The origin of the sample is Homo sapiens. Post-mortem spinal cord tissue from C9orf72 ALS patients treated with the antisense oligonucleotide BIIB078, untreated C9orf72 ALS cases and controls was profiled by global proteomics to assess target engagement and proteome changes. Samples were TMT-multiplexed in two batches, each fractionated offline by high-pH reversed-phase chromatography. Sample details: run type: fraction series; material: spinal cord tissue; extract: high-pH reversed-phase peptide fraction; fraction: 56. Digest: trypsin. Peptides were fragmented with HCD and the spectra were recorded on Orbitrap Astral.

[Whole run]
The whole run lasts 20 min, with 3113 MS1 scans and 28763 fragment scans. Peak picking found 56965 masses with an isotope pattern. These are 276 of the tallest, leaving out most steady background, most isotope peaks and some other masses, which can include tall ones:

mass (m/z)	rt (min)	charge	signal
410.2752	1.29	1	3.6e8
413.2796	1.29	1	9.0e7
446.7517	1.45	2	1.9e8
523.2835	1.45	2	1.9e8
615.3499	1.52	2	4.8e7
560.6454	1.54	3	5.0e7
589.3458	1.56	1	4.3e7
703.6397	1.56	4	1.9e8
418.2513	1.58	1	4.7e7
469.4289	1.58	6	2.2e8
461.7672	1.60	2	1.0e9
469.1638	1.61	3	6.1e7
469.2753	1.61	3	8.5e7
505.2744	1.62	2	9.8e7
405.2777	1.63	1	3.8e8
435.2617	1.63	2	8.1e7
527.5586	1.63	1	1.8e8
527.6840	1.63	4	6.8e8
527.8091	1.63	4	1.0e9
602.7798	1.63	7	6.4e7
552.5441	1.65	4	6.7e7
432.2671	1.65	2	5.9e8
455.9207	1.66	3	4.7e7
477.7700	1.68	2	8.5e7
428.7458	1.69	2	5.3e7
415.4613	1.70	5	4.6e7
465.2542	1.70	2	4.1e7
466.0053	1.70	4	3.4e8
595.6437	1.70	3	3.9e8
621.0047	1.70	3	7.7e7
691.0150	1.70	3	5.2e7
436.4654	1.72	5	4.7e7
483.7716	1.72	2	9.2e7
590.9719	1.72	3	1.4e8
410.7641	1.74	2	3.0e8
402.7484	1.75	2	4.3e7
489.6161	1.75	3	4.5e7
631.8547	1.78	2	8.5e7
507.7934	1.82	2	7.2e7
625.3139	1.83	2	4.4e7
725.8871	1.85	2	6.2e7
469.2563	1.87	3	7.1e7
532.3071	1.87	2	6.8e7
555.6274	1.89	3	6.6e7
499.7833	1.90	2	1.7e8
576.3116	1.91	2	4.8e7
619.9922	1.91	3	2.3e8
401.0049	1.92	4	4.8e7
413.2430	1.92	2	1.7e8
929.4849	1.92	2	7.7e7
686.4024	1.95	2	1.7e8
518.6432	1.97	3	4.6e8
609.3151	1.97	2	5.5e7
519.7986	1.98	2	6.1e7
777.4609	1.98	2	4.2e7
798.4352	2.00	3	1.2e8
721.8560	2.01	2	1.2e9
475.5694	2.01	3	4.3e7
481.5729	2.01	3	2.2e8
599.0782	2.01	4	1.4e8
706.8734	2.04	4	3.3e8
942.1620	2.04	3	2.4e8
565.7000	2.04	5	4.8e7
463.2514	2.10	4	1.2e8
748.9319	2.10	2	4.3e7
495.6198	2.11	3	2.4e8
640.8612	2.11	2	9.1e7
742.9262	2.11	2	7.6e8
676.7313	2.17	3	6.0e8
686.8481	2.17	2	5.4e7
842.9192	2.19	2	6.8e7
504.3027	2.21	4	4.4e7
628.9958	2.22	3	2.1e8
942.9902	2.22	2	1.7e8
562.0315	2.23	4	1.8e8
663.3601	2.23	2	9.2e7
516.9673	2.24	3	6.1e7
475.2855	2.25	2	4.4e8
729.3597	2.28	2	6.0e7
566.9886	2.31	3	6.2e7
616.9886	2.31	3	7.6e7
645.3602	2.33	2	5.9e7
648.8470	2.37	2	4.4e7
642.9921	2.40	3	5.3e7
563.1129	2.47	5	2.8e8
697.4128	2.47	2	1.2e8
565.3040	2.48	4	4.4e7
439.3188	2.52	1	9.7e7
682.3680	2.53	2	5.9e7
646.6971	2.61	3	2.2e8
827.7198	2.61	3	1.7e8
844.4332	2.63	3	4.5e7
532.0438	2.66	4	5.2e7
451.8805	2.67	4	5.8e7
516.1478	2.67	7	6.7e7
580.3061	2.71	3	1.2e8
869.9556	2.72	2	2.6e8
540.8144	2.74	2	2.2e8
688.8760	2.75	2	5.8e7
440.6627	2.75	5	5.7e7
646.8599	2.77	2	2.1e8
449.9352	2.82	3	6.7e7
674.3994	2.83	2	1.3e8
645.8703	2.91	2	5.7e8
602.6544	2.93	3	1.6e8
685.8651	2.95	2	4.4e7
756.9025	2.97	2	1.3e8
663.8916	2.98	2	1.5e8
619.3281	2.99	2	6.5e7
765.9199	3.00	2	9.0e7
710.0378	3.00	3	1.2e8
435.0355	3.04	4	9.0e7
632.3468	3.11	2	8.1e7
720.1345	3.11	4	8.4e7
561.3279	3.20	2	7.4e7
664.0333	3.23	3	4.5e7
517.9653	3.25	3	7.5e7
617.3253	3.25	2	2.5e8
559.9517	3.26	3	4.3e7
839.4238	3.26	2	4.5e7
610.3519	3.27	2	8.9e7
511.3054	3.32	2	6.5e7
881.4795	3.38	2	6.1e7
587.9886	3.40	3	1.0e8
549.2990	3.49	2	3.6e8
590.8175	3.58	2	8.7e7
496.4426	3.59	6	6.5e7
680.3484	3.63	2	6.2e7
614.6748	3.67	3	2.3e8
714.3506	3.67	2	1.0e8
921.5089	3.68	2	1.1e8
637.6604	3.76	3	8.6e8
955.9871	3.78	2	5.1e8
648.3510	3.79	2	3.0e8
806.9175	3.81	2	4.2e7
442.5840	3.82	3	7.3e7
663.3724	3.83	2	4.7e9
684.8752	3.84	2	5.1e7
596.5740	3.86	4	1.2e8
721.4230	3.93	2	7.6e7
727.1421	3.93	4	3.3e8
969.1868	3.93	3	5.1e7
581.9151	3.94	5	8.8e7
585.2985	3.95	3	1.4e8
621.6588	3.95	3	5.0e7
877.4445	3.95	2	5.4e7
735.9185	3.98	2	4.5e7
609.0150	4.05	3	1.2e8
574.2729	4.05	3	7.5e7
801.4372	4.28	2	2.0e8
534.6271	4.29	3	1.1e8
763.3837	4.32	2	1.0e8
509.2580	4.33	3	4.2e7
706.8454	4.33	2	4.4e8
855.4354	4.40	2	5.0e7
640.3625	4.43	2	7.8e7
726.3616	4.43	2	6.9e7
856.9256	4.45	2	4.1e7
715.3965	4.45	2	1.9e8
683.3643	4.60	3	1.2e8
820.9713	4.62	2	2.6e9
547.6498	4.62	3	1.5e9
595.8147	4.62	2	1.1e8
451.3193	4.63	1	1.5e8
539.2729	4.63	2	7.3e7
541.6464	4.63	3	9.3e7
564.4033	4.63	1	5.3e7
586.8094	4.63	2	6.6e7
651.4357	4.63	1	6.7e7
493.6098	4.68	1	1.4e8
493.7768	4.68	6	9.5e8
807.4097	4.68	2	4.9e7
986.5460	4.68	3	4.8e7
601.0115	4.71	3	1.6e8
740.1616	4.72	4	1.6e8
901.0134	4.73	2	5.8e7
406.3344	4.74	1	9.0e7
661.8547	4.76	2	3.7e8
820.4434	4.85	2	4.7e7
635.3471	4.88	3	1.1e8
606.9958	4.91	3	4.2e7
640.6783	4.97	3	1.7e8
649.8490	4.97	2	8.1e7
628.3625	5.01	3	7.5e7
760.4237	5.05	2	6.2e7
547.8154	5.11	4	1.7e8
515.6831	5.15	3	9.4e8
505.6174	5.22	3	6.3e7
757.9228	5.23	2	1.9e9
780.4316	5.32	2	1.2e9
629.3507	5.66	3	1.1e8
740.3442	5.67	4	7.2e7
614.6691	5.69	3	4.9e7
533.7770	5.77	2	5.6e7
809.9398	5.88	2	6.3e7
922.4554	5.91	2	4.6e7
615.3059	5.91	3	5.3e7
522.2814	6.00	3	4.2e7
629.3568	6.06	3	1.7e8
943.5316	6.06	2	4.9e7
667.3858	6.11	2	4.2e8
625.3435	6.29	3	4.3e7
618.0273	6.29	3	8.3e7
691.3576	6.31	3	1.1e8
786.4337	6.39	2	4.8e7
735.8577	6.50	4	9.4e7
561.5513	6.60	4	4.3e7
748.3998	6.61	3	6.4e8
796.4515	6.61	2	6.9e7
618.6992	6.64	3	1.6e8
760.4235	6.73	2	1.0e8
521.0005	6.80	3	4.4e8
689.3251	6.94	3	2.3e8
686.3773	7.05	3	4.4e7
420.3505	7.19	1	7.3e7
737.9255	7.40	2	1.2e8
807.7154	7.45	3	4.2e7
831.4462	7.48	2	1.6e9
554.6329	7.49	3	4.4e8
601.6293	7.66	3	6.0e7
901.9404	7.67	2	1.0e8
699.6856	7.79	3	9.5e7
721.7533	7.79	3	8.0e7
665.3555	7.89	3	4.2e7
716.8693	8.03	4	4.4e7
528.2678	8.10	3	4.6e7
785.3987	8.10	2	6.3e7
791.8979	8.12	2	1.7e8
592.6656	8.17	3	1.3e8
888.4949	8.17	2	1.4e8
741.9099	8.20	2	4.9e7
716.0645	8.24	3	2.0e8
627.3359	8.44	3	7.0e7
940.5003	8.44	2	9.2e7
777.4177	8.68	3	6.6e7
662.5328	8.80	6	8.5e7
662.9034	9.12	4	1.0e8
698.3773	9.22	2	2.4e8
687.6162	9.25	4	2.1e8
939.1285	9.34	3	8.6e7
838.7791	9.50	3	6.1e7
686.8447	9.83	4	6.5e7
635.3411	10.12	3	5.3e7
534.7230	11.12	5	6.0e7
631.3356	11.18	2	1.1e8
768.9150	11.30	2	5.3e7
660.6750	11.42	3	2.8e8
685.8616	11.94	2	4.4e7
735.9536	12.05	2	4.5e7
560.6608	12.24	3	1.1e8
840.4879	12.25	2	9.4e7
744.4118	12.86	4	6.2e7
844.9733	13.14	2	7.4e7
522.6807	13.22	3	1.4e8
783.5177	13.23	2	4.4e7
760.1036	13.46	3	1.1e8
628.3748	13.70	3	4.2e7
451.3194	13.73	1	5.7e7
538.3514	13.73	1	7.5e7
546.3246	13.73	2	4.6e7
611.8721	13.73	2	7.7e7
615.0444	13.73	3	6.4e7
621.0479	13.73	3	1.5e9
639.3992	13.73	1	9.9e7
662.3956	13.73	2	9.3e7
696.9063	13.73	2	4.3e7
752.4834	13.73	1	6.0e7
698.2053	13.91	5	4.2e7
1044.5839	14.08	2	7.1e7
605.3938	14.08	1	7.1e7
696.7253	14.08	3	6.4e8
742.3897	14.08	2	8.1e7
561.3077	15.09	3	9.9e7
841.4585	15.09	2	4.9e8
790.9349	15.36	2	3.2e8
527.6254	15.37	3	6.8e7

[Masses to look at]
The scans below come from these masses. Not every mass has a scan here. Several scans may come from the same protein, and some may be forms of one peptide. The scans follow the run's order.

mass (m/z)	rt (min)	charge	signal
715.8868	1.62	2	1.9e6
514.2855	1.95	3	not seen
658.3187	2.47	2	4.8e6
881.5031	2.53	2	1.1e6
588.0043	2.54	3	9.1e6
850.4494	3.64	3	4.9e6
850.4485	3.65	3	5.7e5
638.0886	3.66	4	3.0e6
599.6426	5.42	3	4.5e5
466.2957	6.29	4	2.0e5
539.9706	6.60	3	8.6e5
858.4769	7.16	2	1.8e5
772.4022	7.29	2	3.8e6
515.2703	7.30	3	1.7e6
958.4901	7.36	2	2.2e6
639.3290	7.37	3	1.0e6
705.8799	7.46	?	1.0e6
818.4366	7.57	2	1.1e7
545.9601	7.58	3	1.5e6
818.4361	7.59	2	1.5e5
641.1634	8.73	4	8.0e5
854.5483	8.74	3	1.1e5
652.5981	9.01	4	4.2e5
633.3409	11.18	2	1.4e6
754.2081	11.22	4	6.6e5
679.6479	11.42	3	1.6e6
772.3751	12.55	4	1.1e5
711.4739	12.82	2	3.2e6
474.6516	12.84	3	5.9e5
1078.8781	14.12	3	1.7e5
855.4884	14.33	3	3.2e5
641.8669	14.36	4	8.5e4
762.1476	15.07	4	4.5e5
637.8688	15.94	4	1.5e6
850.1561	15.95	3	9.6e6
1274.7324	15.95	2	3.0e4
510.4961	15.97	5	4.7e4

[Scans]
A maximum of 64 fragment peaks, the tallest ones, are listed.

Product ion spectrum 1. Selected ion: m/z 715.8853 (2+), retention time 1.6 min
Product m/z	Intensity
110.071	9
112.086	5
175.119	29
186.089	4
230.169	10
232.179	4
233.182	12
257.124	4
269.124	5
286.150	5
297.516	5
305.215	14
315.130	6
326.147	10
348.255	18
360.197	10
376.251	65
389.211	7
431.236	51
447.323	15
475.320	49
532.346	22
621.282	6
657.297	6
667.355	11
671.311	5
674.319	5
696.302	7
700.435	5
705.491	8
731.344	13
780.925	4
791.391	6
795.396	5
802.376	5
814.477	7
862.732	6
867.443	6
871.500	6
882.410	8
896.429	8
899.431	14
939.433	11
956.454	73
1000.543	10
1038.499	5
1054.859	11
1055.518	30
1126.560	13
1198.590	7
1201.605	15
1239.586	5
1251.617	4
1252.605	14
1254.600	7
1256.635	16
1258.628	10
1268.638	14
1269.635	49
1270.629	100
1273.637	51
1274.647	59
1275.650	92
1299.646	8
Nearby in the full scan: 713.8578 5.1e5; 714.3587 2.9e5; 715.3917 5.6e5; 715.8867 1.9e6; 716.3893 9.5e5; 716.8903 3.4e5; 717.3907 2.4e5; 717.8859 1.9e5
What each peak is: y1 +R (175.119) | y3 +GQ (360.197) | y4 +A (431.236) | y7 +GGE (674.319) | y8 +G (731.344) | y9 +A (802.376) | y10 +P (899.431) | y11 +G (956.454) | y12 +V (1055.518) | b1 +(+304.21)-A (376.251) | b2 +V (475.320) | b3 +G (532.346) | b5 +PA (700.435) | b7 +GG (814.477) | b8 +G (871.500) | b9 +E (1000.543) | b12 +AGQ (1256.635) | y2-NH3 (286.150) | y7-NH3 (657.297) | y10-NH3 (882.410) | y11-NH3 (939.433) | y12-NH3 (1038.499) | a1 (348.255) | a2 (447.323) | internal-GQ (186.089) | internal-AGQ (257.124) | internal-GGEA (315.130) | imm R-NH3 (112.086) | whole tag (305.215)
Possible identities: {"(+304.21)-AVGPAGGGEAGQR": "high, 99%"}

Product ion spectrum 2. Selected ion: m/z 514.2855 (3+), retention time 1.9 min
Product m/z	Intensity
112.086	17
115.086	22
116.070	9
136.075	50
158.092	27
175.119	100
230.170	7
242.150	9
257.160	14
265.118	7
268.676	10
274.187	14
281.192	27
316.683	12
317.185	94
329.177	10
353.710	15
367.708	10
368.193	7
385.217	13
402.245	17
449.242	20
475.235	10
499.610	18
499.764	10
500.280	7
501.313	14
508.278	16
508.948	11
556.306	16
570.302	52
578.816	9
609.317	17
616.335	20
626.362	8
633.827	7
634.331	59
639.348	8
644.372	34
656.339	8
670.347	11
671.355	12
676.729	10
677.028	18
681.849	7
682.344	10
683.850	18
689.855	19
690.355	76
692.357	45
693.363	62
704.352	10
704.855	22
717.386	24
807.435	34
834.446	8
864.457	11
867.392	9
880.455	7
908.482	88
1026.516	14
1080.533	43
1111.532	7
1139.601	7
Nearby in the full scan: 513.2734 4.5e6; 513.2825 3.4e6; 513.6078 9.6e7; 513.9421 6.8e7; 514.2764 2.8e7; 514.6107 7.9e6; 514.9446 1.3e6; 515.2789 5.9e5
What each peak is: y1 +R (175.119) | y2 +V (274.187) | y3 +Q (402.245) | y5 +EL (644.372) | y6 +Y (807.435) | y7 +T (908.482) | y9 +GD (1080.533) | b3++ +(+304.21)-RGD (317.185) | b4++ +T (367.708) | b5++ +Y (449.242) | b6 +E (1026.516) | b7 +L (1139.601) | b7++ (570.302) | b8++ +Q (634.331) | y1-NH3 (158.092) | y2-NH3 (257.160) | y3-NH3 (385.217) | y5-H2O (626.362) | b2-NH3 (501.313) | b3-NH3 (616.335) | b4-NH3 (717.386) | b5-NH3 (880.455) | precursor-H2O+++ (508.278) | internal-LQ (242.150) | internal-TY (265.118) | imm R-NH3 (112.086) | imm Y (136.075)
Possible identities: {"(+304.21)-RGDTYELQVR": "high, 99%"}

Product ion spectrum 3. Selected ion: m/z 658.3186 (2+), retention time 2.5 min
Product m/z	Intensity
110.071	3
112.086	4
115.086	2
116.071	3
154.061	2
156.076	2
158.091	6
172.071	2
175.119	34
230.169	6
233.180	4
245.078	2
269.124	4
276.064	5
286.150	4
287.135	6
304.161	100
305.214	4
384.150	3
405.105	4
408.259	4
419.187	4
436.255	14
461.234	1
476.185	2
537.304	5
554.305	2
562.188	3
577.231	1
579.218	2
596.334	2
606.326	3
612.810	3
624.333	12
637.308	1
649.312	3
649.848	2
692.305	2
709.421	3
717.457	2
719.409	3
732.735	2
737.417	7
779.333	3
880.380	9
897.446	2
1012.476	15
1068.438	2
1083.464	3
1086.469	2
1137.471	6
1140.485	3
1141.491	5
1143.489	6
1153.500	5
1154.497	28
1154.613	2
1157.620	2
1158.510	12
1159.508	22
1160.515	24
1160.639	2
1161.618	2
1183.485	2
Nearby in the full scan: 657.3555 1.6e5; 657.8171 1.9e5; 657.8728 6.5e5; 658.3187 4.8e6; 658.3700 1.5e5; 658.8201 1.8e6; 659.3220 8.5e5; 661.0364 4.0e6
What each peak is: y1 +R (175.119) | y2 +E (304.161) | y3 +D (419.187) | y4 +C(+57.02) (579.218) | y5 +I (692.305) | y6 +S (779.333) | y7 +T (880.380) | b1 +(+304.21)-M (436.255) | b2 +T (537.304) | b3 +S (624.333) | b4 +I (737.417) | b5 +C(+57.02) (897.446) | b6 +D (1012.476) | y1-NH3 (158.091) | y2-H2O (286.150) | y2-NH3 (287.135) | y4-NH3 (562.188) | b3-H2O (606.326) | b4-H2O (719.409) | a1 (408.259) | a3 (596.334) | a4 (709.421) | precursor-H2O++ (649.312) | internal-DE (245.078) | internal-C(+57.02)D (276.064) | internal-C(+57.02)DE (405.105) | imm R-NH3 (112.086) | whole tag (305.214)
Possible identities: {"(+304.21)-MTSIC(+57.02)DER": "high, 99%"}

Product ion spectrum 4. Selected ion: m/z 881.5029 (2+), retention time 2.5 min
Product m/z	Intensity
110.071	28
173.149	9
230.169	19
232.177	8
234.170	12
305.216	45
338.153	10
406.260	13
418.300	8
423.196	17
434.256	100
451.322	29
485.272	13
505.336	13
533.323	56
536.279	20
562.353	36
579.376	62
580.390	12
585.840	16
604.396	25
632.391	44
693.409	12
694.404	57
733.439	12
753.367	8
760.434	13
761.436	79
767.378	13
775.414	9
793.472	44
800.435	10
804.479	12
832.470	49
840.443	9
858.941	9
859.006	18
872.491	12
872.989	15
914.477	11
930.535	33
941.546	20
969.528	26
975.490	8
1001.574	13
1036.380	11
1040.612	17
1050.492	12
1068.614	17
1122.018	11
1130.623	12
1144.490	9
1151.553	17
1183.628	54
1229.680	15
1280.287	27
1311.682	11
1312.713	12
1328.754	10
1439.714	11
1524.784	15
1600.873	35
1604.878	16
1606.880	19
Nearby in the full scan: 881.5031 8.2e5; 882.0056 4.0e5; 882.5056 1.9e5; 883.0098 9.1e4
What each peak is: y1 +K(+304.21) (451.322) | y2 +Q (579.376) | y3 +D (694.404) | y4 +V (793.472) | y5 +H (930.535) | y6 +A (1001.574) | y7 +E (1130.623) | y8 +V (1229.680) | y9 +V (1328.754) | b1 +(+304.21)-E (434.256) | b2 +V (533.323) | b3 +V (632.391) | b4 +E (761.436) | b5 +A (832.470) | b6 +H (969.528) | b6++ (485.272) | b7 +V (1068.614) | b8 +D (1183.628) | b9 +Q (1311.682) | y2-NH3 (562.353) | a1 (406.260) | a2 (505.336) | a3 (604.396) | a4 (733.439) | a5 (804.479) | precursor-H2O++ (872.491) | precursor-NH3++ (872.989) | internal-AHVD (423.196) | imm H (110.071) | whole tag (305.216)
Possible identities: {"(+304.21)-EVVEAHVDQK(+304.21)": "high, 99%"}

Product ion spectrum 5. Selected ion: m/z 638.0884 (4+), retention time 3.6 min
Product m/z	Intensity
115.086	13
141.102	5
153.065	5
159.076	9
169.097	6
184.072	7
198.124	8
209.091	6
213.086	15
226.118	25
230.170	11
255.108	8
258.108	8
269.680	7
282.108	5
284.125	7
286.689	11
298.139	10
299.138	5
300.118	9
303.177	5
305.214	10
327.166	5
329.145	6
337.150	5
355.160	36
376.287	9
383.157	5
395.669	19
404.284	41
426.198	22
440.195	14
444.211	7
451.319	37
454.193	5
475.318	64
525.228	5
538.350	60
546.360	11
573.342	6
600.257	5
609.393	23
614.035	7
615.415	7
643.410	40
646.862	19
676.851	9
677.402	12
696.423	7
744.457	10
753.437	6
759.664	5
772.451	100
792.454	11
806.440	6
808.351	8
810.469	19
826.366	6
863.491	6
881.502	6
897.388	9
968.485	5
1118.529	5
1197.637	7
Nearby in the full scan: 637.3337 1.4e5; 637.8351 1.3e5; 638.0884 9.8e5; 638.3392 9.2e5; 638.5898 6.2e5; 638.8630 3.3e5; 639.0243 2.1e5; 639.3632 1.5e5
What each peak is: y1 +K(+304.21) (451.319) | y2 +S (538.350) | y2++ (269.680) | y3 +A (609.393) | y4 +S (696.423) | y5 +G (753.437) | y6 +G (810.469) | y7 +A (881.502) | y12++ (676.851) | b1 +(+304.21)-V (404.284) | b2 +A (475.318) | b4 +PA (643.410) | b5 +E (772.451) | b9 (1197.637) | y6-H2O (792.454) | y7-H2O (863.491) | a1 (376.287) | a4 (615.415) | a5 (744.457) | internal-AP-CO (141.102) | internal-SA (159.076) | internal-AP (169.097) | internal-PQ-CO (198.124) | internal-PD (213.086) | internal-PQ (226.118) | internal-QE (258.108) | internal-PDS-H2O (282.108) | internal-APD (284.125) | internal-PAE (298.139) | internal-PDS (300.118) | internal-QEA (329.145) | internal-EPQ-H2O (337.150) | internal-EPQ (355.160) | internal-AEPQ (426.198) | whole tag (305.214)
Possible identities: {"(+304.21)-VAPAEPQEAPDSTAAGGSASK(+304.21)": "high, 99%"}

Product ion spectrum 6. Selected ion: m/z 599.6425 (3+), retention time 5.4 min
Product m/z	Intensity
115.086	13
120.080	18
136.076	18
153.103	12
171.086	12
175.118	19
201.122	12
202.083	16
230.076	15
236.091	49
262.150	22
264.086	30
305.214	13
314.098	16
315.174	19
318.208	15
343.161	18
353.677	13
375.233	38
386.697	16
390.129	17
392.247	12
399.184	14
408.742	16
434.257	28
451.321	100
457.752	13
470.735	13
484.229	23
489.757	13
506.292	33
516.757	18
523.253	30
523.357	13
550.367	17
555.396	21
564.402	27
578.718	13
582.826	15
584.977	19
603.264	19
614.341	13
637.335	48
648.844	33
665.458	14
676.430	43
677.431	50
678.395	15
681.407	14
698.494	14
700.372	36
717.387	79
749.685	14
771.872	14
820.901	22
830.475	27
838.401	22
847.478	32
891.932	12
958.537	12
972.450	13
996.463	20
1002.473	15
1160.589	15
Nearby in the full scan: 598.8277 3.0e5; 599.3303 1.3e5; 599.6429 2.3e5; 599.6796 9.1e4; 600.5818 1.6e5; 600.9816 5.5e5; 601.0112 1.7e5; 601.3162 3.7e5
What each peak is: y1 +R (175.118) | y2 +S (262.150) | y3 +I (375.233) | y6 +N(+0.98)NI (717.387) | y7 +L (830.475) | y10 +SNE (1160.589) | b1 +(+304.21)-S (392.247) | b3 +GG (506.292) | b4 +M (637.335) | b6 +SN (838.401) | y6-NH3 (700.372) | internal-LN(+0.98)N (343.161) | whole tag (305.214)
Possible identities: {"(+304.21)-SGGMSNELN(+0.98)NIISR": "low, 55%", "(+304.21)-SGGMSNELNN(+0.98)IISR": "low, 40%"}
The doubt is over which residue is modified.

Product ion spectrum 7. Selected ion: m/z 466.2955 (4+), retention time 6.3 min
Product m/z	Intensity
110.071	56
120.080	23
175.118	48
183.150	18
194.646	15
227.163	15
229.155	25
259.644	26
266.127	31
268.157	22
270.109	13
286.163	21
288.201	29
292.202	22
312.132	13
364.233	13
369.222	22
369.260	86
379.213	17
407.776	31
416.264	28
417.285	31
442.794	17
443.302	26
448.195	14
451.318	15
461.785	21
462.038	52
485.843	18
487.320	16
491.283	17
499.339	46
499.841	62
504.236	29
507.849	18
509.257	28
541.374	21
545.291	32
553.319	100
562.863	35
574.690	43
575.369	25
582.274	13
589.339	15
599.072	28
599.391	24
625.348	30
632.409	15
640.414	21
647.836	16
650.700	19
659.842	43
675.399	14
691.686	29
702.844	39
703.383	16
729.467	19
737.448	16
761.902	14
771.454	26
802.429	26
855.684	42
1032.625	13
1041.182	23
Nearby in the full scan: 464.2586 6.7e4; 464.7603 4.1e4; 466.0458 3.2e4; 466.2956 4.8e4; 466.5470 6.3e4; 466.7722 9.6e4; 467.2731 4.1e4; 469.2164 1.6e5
What each peak is: y1 +R (175.118) | y2 +L (288.201) | y3 +Q (416.264) | y4 +H (553.319) | y6 +AI (737.448) | y6++ (369.222) | b1++ +(+304.21)-K(+304.21) (369.260) | b2++ +F (442.794) | b3++ +L (499.339) | precursor-NH3++++ (462.038) | imm H (110.071) | imm F (120.080)
Possible identities: {"(+304.21)-K(+304.21)FLQAIHQLR": "high, 99%"}

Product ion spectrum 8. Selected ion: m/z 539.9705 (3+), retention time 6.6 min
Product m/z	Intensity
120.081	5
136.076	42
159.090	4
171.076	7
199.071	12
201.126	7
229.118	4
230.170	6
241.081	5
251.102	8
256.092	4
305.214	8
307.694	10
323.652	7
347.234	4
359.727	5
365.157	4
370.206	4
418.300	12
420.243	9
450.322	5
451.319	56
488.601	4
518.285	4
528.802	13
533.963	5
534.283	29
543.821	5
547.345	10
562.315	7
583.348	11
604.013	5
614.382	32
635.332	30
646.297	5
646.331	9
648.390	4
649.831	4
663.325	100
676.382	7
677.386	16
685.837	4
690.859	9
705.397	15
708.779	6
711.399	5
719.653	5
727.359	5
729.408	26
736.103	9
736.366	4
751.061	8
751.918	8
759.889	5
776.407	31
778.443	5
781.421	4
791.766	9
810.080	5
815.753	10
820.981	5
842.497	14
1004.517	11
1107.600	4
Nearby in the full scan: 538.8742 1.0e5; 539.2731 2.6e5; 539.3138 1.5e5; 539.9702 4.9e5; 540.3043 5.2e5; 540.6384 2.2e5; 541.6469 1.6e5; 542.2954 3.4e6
What each peak is: y1 +K(+304.21) (451.319) | y2 +Y (614.382) | y2++ (307.694) | y3 +D (729.408) | y4 +L (842.497) | b1 +(+304.21)-D (420.243) | b2 +N (534.283) | b3 +E (663.325) | b4 +I (776.407) | b6 +LD (1004.517) | y3-H2O (711.399) | b3-NH3 (646.297) | a3 (635.332) | precursor-H2O+++ (533.963) | internal-LD (229.118) | imm Y (136.076) | whole tag (305.214)
Possible identities: {"(+304.21)-DNEILDYK(+304.21)": "high, 99%"}

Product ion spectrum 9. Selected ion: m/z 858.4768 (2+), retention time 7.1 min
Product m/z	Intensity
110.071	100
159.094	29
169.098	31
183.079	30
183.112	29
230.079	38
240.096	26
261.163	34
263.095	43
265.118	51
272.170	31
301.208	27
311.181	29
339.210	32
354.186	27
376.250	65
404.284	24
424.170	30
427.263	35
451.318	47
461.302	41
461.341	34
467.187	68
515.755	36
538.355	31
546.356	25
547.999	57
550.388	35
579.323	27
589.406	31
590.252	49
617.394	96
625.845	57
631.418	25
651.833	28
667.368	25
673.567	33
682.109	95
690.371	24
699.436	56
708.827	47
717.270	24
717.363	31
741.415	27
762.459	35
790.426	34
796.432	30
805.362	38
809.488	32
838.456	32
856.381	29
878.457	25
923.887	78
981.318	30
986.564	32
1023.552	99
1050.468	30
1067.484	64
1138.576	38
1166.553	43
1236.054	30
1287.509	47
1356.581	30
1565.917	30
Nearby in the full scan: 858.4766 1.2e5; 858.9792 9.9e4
What each peak is: y1 +K(+304.21) (451.318) | y2 +V (550.388) | b1 +(+304.21)-A (376.250) | b4 +QDA (690.371) | b7 +FDD (1067.484) | b8 +V (1166.553) | b7-NH3 (1050.468)
Possible identities: {"(+304.21)-AQDAFDDVVK(+304.21)": "medium, 70%"}

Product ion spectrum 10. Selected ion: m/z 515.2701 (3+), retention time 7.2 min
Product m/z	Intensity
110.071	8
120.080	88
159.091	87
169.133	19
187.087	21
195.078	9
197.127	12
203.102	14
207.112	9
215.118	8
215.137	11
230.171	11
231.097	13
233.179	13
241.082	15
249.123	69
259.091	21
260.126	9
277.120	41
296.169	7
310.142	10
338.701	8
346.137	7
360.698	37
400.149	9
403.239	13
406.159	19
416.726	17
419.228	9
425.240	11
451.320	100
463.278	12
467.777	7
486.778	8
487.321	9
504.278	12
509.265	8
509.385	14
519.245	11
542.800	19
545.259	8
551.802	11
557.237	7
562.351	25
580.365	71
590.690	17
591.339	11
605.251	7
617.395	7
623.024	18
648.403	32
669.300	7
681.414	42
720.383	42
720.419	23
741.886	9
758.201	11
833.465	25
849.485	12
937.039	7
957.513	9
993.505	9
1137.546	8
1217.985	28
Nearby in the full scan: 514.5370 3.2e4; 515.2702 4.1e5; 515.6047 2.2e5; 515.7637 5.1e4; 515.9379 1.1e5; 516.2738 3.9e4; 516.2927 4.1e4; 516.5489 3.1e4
What each peak is: y1 +K(+304.21) (451.320) | y2 +E (580.365) | y3 +T (681.414) | b2 +FE (277.120) | b3 +E (406.159) | b4 +L (519.245) | y2-H2O (562.351) | y4-H2O (849.485) | y4-H2O++ (425.240) | y6-H2O++ (504.278) | a2 (249.123) | precursor-H2O+++ (509.265) | internal-TE-CO (203.102) | internal-TE (231.097) | internal-EE-H2O (241.082) | internal-EE (259.091) | imm F (120.080) | imm W (159.091)
Possible identities: {"FEELSAWTEK(+304.21)": "high, 99%"}

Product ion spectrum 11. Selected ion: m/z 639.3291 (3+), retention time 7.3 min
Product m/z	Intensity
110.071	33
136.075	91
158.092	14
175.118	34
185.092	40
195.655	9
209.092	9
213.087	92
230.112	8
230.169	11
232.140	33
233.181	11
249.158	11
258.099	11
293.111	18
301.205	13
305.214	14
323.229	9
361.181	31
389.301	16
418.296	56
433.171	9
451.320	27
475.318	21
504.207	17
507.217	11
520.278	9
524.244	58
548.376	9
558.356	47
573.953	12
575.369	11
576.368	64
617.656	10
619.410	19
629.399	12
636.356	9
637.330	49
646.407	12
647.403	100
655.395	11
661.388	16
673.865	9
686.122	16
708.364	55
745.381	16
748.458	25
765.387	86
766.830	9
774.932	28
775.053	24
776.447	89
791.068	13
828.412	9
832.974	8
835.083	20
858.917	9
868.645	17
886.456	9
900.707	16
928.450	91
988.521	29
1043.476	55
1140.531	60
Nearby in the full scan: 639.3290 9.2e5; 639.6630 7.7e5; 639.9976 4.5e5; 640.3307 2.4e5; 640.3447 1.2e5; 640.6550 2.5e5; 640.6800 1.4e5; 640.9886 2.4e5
What each peak is: y1 +R (175.118) | y2 +G (232.140) | y3 +E (361.181) | y4 +Y (524.244) | y5 +L (637.330) | y6 +A (708.364) | y7 +G (765.387) | y8 +Y (928.450) | y9 +D (1043.476) | y10 +P (1140.531) | b1 +(+304.21)-I (418.296) | b2 +G (475.318) | b3 +T (576.368) | b4 +A (647.403) | b5 +E (776.447) | b7 +PD (988.521) | y1-NH3 (158.092) | y4-NH3 (507.217) | b3-H2O (558.356) | b4-H2O (629.399) | a3 (548.376) | a4 (619.410) | internal-PD-CO (185.092) | internal-PD (213.087) | internal-GTA (230.112) | internal-YE (293.111) | internal-PDYG (433.171) | internal-PDYGA (504.207) | imm Y (136.075) | whole tag (305.214)
Possible identities: {"(+304.21)-IGTAEPDYGALYEGR": "high, 99%"}

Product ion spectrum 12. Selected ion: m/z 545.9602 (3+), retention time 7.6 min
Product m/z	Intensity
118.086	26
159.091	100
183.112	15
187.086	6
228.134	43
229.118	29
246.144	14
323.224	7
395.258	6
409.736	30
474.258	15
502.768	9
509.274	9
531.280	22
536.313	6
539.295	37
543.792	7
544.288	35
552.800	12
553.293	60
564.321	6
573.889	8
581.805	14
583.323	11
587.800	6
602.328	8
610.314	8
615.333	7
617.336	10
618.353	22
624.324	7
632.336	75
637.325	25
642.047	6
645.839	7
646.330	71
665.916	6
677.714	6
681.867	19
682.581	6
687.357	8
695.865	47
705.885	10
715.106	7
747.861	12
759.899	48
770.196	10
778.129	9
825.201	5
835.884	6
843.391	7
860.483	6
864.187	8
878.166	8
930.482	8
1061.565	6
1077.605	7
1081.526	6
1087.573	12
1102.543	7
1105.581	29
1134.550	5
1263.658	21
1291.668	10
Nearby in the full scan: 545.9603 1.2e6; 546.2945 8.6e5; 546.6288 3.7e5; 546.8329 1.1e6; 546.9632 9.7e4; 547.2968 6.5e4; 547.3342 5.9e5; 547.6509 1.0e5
What each peak is: y1 +V (118.086) | y2 +Q (246.144) | y5 +TWV (632.336) | b4++ (409.736) | b5++ +E (474.258) | b6++ +G (502.768) | b7 +T (1105.581) | b7++ (553.293) | b8 +W (1291.668) | b8++ (646.330) | b9++ +V (695.865) | b10++ +Q (759.899) | y2-H2O (228.134) | y2-NH3 (229.118) | b5-NH3 (930.482) | b7-H2O (1087.573) | b7-H2O++ (544.288) | b8-H2O++ (637.325) | b9-NH3++ (687.357) | a8 (1263.658) | imm W (159.091)
Possible identities: {"(+304.21)-LREDEGTWVQV": "high, 99%"}

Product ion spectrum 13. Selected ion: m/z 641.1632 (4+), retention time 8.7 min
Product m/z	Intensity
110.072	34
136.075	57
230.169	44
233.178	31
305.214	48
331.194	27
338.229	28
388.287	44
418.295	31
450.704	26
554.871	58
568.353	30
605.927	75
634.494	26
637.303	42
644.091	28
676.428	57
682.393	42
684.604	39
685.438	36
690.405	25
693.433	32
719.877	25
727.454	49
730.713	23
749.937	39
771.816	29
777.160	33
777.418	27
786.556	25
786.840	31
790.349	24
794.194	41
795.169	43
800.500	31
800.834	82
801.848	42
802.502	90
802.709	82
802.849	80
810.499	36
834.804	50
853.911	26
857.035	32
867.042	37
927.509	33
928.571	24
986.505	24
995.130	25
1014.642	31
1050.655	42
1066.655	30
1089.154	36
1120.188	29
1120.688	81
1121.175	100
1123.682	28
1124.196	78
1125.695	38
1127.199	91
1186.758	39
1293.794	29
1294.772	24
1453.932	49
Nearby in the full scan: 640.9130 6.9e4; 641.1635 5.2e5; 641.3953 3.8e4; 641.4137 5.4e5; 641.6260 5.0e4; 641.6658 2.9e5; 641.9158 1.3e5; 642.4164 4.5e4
What each peak is: y4 (676.428) | y5++ +K(+304.21) (554.871) | b1 +(+304.21)-I (418.295) | b3++ +TR (338.229) | b10 (1453.932) | b10++ (727.454) | b13+++ +K(+304.21)PA (685.438) | whole tag (305.214)
Possible identities: {"(+304.21)-ITRPLLLLNDK(+304.21)PAGK(+304.21)": "fairly high, 90%"}

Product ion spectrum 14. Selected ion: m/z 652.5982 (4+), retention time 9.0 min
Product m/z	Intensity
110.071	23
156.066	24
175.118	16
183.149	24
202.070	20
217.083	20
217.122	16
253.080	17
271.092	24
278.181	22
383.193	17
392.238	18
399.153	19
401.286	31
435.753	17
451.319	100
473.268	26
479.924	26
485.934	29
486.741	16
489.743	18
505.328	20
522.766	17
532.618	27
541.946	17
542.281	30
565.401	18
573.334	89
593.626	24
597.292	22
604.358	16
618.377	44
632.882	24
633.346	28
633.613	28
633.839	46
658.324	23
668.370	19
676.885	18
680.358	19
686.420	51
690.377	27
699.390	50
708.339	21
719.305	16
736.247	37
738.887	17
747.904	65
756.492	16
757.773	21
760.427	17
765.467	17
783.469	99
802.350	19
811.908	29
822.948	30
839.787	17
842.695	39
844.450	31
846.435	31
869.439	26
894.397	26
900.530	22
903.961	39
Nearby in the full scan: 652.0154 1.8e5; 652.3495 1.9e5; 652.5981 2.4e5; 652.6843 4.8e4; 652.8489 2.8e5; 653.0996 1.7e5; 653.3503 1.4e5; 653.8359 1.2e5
What each peak is: y1 +R (175.118) | y3 +LL (401.286) | y5 +GD (573.334) | y6 +L (686.420) | y7 +P (783.469) | y7++ (392.238) | y8++ +S (435.753) | b3 +(+304.21)-ALE (618.377) | b8++ (633.839) | b9++ +L (690.377) | b11+++ +DE (541.946) | b12++ +N (869.439) | y7-H2O (765.467) | b10-H2O++ (738.887) | internal-PLGD (383.193) | imm H (110.071) | b11+++ M+1 (542.281)
Possible identities: {"(+304.21)-ALEPEREHLDENSPLGDLLR": "high, 99%"}

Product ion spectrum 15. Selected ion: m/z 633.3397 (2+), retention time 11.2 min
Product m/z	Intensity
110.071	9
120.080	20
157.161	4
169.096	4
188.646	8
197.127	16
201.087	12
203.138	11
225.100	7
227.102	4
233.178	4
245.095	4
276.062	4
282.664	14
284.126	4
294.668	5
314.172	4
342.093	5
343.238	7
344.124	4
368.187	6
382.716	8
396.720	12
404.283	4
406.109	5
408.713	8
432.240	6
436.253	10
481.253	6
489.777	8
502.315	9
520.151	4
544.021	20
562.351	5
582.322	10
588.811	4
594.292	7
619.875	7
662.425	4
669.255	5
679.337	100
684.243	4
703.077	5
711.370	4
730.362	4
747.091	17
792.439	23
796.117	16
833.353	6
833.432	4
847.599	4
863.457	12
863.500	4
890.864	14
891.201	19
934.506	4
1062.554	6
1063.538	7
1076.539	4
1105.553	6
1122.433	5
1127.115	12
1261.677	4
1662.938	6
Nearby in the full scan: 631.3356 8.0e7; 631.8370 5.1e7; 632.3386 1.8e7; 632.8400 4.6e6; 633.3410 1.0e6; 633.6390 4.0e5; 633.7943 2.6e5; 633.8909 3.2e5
What each peak is: y2 +LA (203.138) | b1 +(+304.21)-V (404.283) | b3 +C(+57.02)D (679.337) | b5 +IA (863.457) | b6 +A (934.506) | b7 +E (1063.538) | y3-H2O (314.172)
Possible identities: {"(+304.21)-VC(+57.02)DIAAELA": "high, 99%"}

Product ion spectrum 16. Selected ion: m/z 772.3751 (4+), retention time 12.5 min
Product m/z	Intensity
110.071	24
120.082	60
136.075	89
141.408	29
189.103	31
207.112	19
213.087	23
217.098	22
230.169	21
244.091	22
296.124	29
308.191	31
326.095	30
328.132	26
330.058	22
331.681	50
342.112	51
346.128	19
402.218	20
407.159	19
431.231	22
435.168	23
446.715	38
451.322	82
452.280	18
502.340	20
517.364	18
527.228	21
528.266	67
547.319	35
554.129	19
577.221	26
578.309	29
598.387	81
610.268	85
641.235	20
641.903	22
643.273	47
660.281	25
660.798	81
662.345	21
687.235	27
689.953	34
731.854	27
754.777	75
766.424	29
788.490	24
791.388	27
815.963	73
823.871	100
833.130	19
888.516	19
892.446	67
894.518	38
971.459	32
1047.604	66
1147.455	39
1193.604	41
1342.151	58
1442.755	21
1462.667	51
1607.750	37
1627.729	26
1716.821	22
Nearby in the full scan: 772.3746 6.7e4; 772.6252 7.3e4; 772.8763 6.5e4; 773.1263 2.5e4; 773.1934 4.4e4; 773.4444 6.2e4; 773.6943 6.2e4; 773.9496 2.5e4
What each peak is: y1 +K(+304.21) (451.322) | y2 +F (598.387) | b2 +(+304.21)-NQ (547.319) | b3 +D (662.345) | b4 +E (791.388) | b5 +T (892.446) | b11 (1607.750) | b10-NH3 (1462.667) | internal-DET (346.128) | internal-NEY (407.159) | imm F (120.082) | imm Y (136.075)
Possible identities: {"(+304.21)-NQDETEDTELQGMNEYLSSFK(+304.21)": "fairly high, 90%"}

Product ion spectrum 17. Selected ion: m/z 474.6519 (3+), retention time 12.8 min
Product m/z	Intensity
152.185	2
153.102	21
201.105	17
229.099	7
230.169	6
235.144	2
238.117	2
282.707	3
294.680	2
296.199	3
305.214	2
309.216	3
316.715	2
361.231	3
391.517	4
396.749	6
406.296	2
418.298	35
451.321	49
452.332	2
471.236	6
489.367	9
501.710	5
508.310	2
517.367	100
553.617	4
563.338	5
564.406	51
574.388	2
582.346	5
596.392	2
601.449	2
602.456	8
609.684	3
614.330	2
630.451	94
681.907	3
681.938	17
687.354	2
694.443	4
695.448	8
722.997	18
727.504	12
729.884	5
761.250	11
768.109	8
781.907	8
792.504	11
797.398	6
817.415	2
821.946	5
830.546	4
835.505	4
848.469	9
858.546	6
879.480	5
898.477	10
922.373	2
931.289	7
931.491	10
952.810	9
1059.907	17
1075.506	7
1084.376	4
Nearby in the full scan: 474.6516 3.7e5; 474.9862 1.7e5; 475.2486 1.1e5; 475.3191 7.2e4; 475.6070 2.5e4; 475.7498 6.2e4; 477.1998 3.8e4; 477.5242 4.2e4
What each peak is: y1 +K(+304.21) (451.321) | y2 +I (564.406) | y2++ (282.707) | y3 +M (695.448) | y4 +P (792.504) | y4++ (396.749) | b1 +(+304.21)-L (418.298) | b2 +V (517.367) | b3 +L (630.451) | b4 +P (727.504) | b5 +M (858.546) | a2 (489.367) | a3 (602.456) | a5 (830.546) | internal-PM-CO (201.105) | internal-PM (229.099) | whole tag (305.214)
Possible identities: {"(+304.21)-LVLPMIK(+304.21)": "high, 98%"}

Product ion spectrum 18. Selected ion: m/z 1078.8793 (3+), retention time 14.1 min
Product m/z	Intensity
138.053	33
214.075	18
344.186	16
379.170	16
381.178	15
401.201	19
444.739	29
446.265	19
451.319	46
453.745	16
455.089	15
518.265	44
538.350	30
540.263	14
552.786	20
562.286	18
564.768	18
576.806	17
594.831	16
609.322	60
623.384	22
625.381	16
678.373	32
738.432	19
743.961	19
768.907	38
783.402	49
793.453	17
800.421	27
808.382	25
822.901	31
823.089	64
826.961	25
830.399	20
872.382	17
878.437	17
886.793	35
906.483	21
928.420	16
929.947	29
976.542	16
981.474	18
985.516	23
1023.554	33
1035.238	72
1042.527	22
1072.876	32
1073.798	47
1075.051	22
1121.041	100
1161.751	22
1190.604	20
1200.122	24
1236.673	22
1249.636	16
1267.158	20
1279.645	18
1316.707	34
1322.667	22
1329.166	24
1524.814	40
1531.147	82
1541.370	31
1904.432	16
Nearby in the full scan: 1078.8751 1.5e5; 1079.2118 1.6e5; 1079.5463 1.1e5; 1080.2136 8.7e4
What each peak is: y1 +K(+304.21) (451.319) | y2 +S (538.350) | y3 +S (625.381) | b4 (678.373) | b6 +ID (906.483) | b10 (1322.667) | precursor-H2O+++ (1072.876)
Possible identities: {"(+304.21)-GSQTIDESLSELAEQMTIEENSSK(+304.21)": "fairly high, 90%"}

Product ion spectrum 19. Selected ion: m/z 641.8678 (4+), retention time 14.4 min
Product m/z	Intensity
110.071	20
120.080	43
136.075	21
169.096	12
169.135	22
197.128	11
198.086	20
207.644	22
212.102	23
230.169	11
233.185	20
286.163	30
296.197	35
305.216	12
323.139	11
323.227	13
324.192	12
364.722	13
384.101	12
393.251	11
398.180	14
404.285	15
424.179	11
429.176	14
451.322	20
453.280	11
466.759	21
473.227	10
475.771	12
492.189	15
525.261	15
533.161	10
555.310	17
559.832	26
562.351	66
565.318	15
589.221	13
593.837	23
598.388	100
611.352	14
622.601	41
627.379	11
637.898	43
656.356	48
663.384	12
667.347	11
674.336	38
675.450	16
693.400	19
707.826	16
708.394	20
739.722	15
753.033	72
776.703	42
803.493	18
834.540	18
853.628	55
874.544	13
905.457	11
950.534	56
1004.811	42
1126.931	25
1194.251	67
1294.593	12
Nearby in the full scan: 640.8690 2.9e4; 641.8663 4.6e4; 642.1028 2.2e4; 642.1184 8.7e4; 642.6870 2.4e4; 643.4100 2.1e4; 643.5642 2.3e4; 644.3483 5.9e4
What each peak is: y1 +K(+304.21) (451.322) | y2 +F (598.388) | y4 +YI (874.544) | b3 +(+304.21)-SLG (562.351) | b5 +LQ (803.493) | b6 +M(+15.99) (950.534) | internal-PVV (296.197) | imm F (120.080) | imm Y (136.075) | whole tag (305.216)
Possible identities: {"(+304.21)-SLGLQM(+15.99)PVVVQSMYIFK(+304.21)": "fairly high, 90%"}

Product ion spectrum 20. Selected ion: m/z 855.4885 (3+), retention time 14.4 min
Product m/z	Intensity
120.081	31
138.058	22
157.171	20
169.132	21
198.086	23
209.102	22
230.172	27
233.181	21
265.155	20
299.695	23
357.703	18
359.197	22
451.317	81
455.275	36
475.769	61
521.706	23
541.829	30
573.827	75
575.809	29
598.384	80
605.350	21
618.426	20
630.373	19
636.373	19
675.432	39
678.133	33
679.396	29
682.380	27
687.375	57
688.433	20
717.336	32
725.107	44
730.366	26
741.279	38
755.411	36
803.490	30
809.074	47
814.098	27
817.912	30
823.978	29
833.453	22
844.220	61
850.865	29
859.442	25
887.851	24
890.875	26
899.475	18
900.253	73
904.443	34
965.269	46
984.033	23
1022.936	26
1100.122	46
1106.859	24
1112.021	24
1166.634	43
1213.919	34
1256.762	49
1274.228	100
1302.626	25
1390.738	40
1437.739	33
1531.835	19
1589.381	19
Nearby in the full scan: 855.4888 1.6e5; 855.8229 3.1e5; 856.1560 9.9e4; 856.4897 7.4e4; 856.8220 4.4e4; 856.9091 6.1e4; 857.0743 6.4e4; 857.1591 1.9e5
The same neutral mass as scan 19, at another charge and at about the same time. Recurring here: that scan's b5, y1 and y2.
What each peak is: y1 +K(+304.21) (451.317) | y2 +F (598.384) | y2++ (299.695) | y15+++ (687.375) | b4 (675.432) | b5 +Q (803.490) | imm F (120.081)
Possible identities: {"(+304.21)-SLGLQM(+15.99)PVVVQSMYIFK(+304.21)": "fairly high, 90%"}

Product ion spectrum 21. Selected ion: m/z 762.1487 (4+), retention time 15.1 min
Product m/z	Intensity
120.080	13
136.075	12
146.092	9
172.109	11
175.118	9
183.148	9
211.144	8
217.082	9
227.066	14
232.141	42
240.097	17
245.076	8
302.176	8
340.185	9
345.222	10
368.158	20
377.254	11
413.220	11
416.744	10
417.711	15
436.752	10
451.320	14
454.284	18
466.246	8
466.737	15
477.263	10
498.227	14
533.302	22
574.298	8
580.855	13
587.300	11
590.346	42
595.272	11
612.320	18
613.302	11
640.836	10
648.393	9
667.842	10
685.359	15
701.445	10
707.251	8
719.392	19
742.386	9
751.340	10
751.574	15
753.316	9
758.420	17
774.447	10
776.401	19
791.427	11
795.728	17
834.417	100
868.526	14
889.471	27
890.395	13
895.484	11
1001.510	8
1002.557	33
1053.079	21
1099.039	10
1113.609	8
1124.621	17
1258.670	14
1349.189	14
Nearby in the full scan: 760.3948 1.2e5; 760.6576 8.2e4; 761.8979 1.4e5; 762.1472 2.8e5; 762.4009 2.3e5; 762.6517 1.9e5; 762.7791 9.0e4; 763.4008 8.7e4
What each peak is: y1 +R (175.118) | y2 +G (232.141) | y3 +I (345.222) | y5 +ST (533.302) | y7 +QL (774.447) | y8 +D (889.471) | y9 +L (1002.557) | y11 +QQ (1258.670) | b2 +(+304.21)-DG (477.263) | b3 +L (590.346) | b4 +E (719.392) | b5 +D (834.417) | y12-NH3++ (685.359) | y14-NH3++ (791.427) | internal-PLE (340.185)
Possible identities: {"(+304.21)-DGLEDPLEDTGLVQQQLDQLSTIGR as its M+1 isotope": "high, 99%"}

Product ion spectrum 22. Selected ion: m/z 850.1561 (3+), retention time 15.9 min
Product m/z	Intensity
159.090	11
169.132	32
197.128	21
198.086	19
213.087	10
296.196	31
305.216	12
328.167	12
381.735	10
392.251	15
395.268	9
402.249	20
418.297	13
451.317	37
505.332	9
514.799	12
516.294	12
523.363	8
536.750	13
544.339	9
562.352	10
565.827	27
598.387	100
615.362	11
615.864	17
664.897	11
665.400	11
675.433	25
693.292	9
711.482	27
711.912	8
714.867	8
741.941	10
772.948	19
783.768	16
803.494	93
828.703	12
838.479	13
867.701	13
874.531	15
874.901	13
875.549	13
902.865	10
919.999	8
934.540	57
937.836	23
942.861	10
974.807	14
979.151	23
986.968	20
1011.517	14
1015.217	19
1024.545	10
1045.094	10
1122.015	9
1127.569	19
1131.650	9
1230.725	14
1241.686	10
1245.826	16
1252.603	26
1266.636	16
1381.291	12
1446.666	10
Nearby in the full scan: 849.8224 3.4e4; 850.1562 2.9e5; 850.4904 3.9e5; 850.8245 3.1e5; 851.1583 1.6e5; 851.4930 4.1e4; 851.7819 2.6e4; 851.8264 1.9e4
Compared with scan 19, the neutral mass is about 16.00 Da lighter. Recurring here: scan 19's b3, b5, y1, y2 and y4. Shifted by that mass: that scan's b6 to 934.540.
What each peak is: y1 +K(+304.21) (451.317) | y2 +F (598.387) | y3 +I (711.482) | y4 +Y (874.531) | b1 +(+304.21)-S (392.251) | b2 +L (505.332) | b3 +G (562.352) | b4 +L (675.433) | b5 +Q (803.494) | b6 +M (934.540) | b3-H2O (544.339) | internal-PVV (296.196) | internal-MPV (328.167) | internal-PVVV (395.268) | whole tag (305.216)
Possible identities: {"(+304.21)-SLGLQMPVVVQSMYIFK(+304.21)": "high, 99%"}

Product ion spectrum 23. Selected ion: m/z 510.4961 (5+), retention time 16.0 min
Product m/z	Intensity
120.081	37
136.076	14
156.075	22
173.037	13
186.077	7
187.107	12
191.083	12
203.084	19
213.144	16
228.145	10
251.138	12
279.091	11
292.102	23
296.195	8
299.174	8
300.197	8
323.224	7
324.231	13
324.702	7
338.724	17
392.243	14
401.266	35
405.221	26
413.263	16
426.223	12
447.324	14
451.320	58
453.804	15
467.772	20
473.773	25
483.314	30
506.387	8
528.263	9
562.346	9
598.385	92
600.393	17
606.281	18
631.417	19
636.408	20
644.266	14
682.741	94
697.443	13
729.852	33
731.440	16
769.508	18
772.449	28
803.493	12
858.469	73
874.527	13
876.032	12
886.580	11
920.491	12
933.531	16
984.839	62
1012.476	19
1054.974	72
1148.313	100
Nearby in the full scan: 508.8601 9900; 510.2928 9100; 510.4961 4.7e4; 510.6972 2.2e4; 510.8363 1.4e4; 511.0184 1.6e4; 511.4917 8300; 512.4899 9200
Same neutral mass as scan 22, at another charge and at about the same time. Shared peaks include scan 22's b1, b3, b5, y1, y2 and y4.
What each peak is: y1 +K(+304.21) (451.320) | y2 +F (598.385) | y4 +YI (874.527) | b1 +(+304.21)-S (392.243) | b3 +LG (562.346) | b5 +LQ (803.493) | imm F (120.081) | imm Y (136.076)
Possible identities: {"(+304.21)-SLGLQMPVVVQSMYIFK(+304.21)": "fairly high, 90%"}

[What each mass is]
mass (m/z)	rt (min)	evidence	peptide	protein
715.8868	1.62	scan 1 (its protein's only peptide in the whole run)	(+304.21)-AVGPAGGGEAGQR	APBA1 (rests on one peptide)
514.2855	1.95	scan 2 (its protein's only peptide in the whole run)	(+304.21)-RGDTYELQVR	MAGT1 (rests on one peptide)
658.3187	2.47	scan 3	(+304.21)-MTSIC(+57.02)DER	ACLY
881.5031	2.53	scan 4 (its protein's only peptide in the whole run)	(+304.21)-EVVEAHVDQK(+304.21)	GATD3 (rests on one peptide)
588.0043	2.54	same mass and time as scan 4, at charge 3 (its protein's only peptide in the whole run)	(+304.21)-EVVEAHVDQK(+304.21)	GATD3 (rests on one peptide)
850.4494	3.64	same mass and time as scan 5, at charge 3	(+304.21)-VAPAEPQEAPDSTAAGGSASK(+304.21)	TKFC
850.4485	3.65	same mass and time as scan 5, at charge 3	(+304.21)-VAPAEPQEAPDSTAAGGSASK(+304.21)	TKFC
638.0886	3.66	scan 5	(+304.21)-VAPAEPQEAPDSTAAGGSASK(+304.21)	TKFC
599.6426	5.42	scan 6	(+304.21)-SGGMSNELN(+0.98)NIISR (site uncertain)	ACLY
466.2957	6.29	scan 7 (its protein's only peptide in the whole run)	(+304.21)-K(+304.21)FLQAIHQLR	KCNN2 (or a close relative) (rests on one peptide)
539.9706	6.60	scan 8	(+304.21)-DNEILDYK(+304.21)	ABLIM1
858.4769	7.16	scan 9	(+304.21)-AQDAFDDVVK(+304.21) (uncertain)	FMNL2, if the peptide is right
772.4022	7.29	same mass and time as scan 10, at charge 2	FEELSAWTEK(+304.21)	OPTN
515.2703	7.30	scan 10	FEELSAWTEK(+304.21)	OPTN
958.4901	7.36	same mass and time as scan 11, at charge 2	(+304.21)-IGTAEPDYGALYEGR	PLCG1
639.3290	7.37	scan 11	(+304.21)-IGTAEPDYGALYEGR	PLCG1
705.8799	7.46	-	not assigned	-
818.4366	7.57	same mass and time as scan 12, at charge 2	(+304.21)-LREDEGTWVQV	MAG
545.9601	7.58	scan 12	(+304.21)-LREDEGTWVQV	MAG
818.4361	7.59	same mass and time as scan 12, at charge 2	(+304.21)-LREDEGTWVQV	MAG
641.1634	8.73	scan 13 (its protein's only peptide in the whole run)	(+304.21)-ITRPLLLLNDK(+304.21)PAGK(+304.21)	CPNE2 (rests on one peptide)
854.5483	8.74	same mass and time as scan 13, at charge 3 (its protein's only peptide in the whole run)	(+304.21)-ITRPLLLLNDK(+304.21)PAGK(+304.21)	CPNE2 (rests on one peptide)
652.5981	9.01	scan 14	(+304.21)-ALEPEREHLDENSPLGDLLR	PLCG1
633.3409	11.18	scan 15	(+304.21)-VC(+57.02)DIAAELA	IPO5
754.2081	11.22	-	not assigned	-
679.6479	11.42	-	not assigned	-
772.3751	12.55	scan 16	(+304.21)-NQDETEDTELQGMNEYLSSFK(+304.21)	CHD4
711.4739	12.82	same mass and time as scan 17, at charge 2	(+304.21)-LVLPMIK(+304.21)	IPO5
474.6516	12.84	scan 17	(+304.21)-LVLPMIK(+304.21)	IPO5
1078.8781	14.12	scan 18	(+304.21)-GSQTIDESLSELAEQMTIEENSSK(+304.21)	CDK17
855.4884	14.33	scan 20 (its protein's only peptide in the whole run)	(+304.21)-SLGLQM(+15.99)PVVVQSMYIFK(+304.21)	PHYHD1 (rests on one peptide)
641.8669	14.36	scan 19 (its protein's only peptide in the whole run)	(+304.21)-SLGLQM(+15.99)PVVVQSMYIFK(+304.21)	PHYHD1 (rests on one peptide)
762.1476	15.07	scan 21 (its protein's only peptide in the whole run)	(+304.21)-DGLEDPLEDTGLVQQQLDQLSTIGR as its M+1 isotope	XPO7 (rests on one peptide)
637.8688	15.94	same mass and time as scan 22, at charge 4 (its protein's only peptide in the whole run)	(+304.21)-SLGLQMPVVVQSMYIFK(+304.21)	PHYHD1 (rests on one peptide)
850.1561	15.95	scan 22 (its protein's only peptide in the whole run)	(+304.21)-SLGLQMPVVVQSMYIFK(+304.21)	PHYHD1 (rests on one peptide)
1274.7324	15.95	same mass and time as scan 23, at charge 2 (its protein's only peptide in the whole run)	(+304.21)-SLGLQMPVVVQSMYIFK(+304.21)	PHYHD1 (rests on one peptide)
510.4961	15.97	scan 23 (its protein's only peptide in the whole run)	(+304.21)-SLGLQMPVVVQSMYIFK(+304.21)	PHYHD1 (rests on one peptide)

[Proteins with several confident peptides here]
- Scans 3 and 6: 2 peptides of ATP-citrate synthase (ACLY, P53396). These scans cover residues 663-676 and 841-848 of its 1101 residues.
- Scans 11 and 14: 2 peptides of 1-phosphatidylinositol 4,5-bisphosphate phosphodiesterase gamma-1 (PLCG1, P19174). These scans cover residues 764-778 and 854-873 of its 1290 residues.
- Scans 15 and 17: 2 peptides of Importin-5 (IPO5, O00410). These scans cover residues 109-117 and 354-360 of its 1097 residues.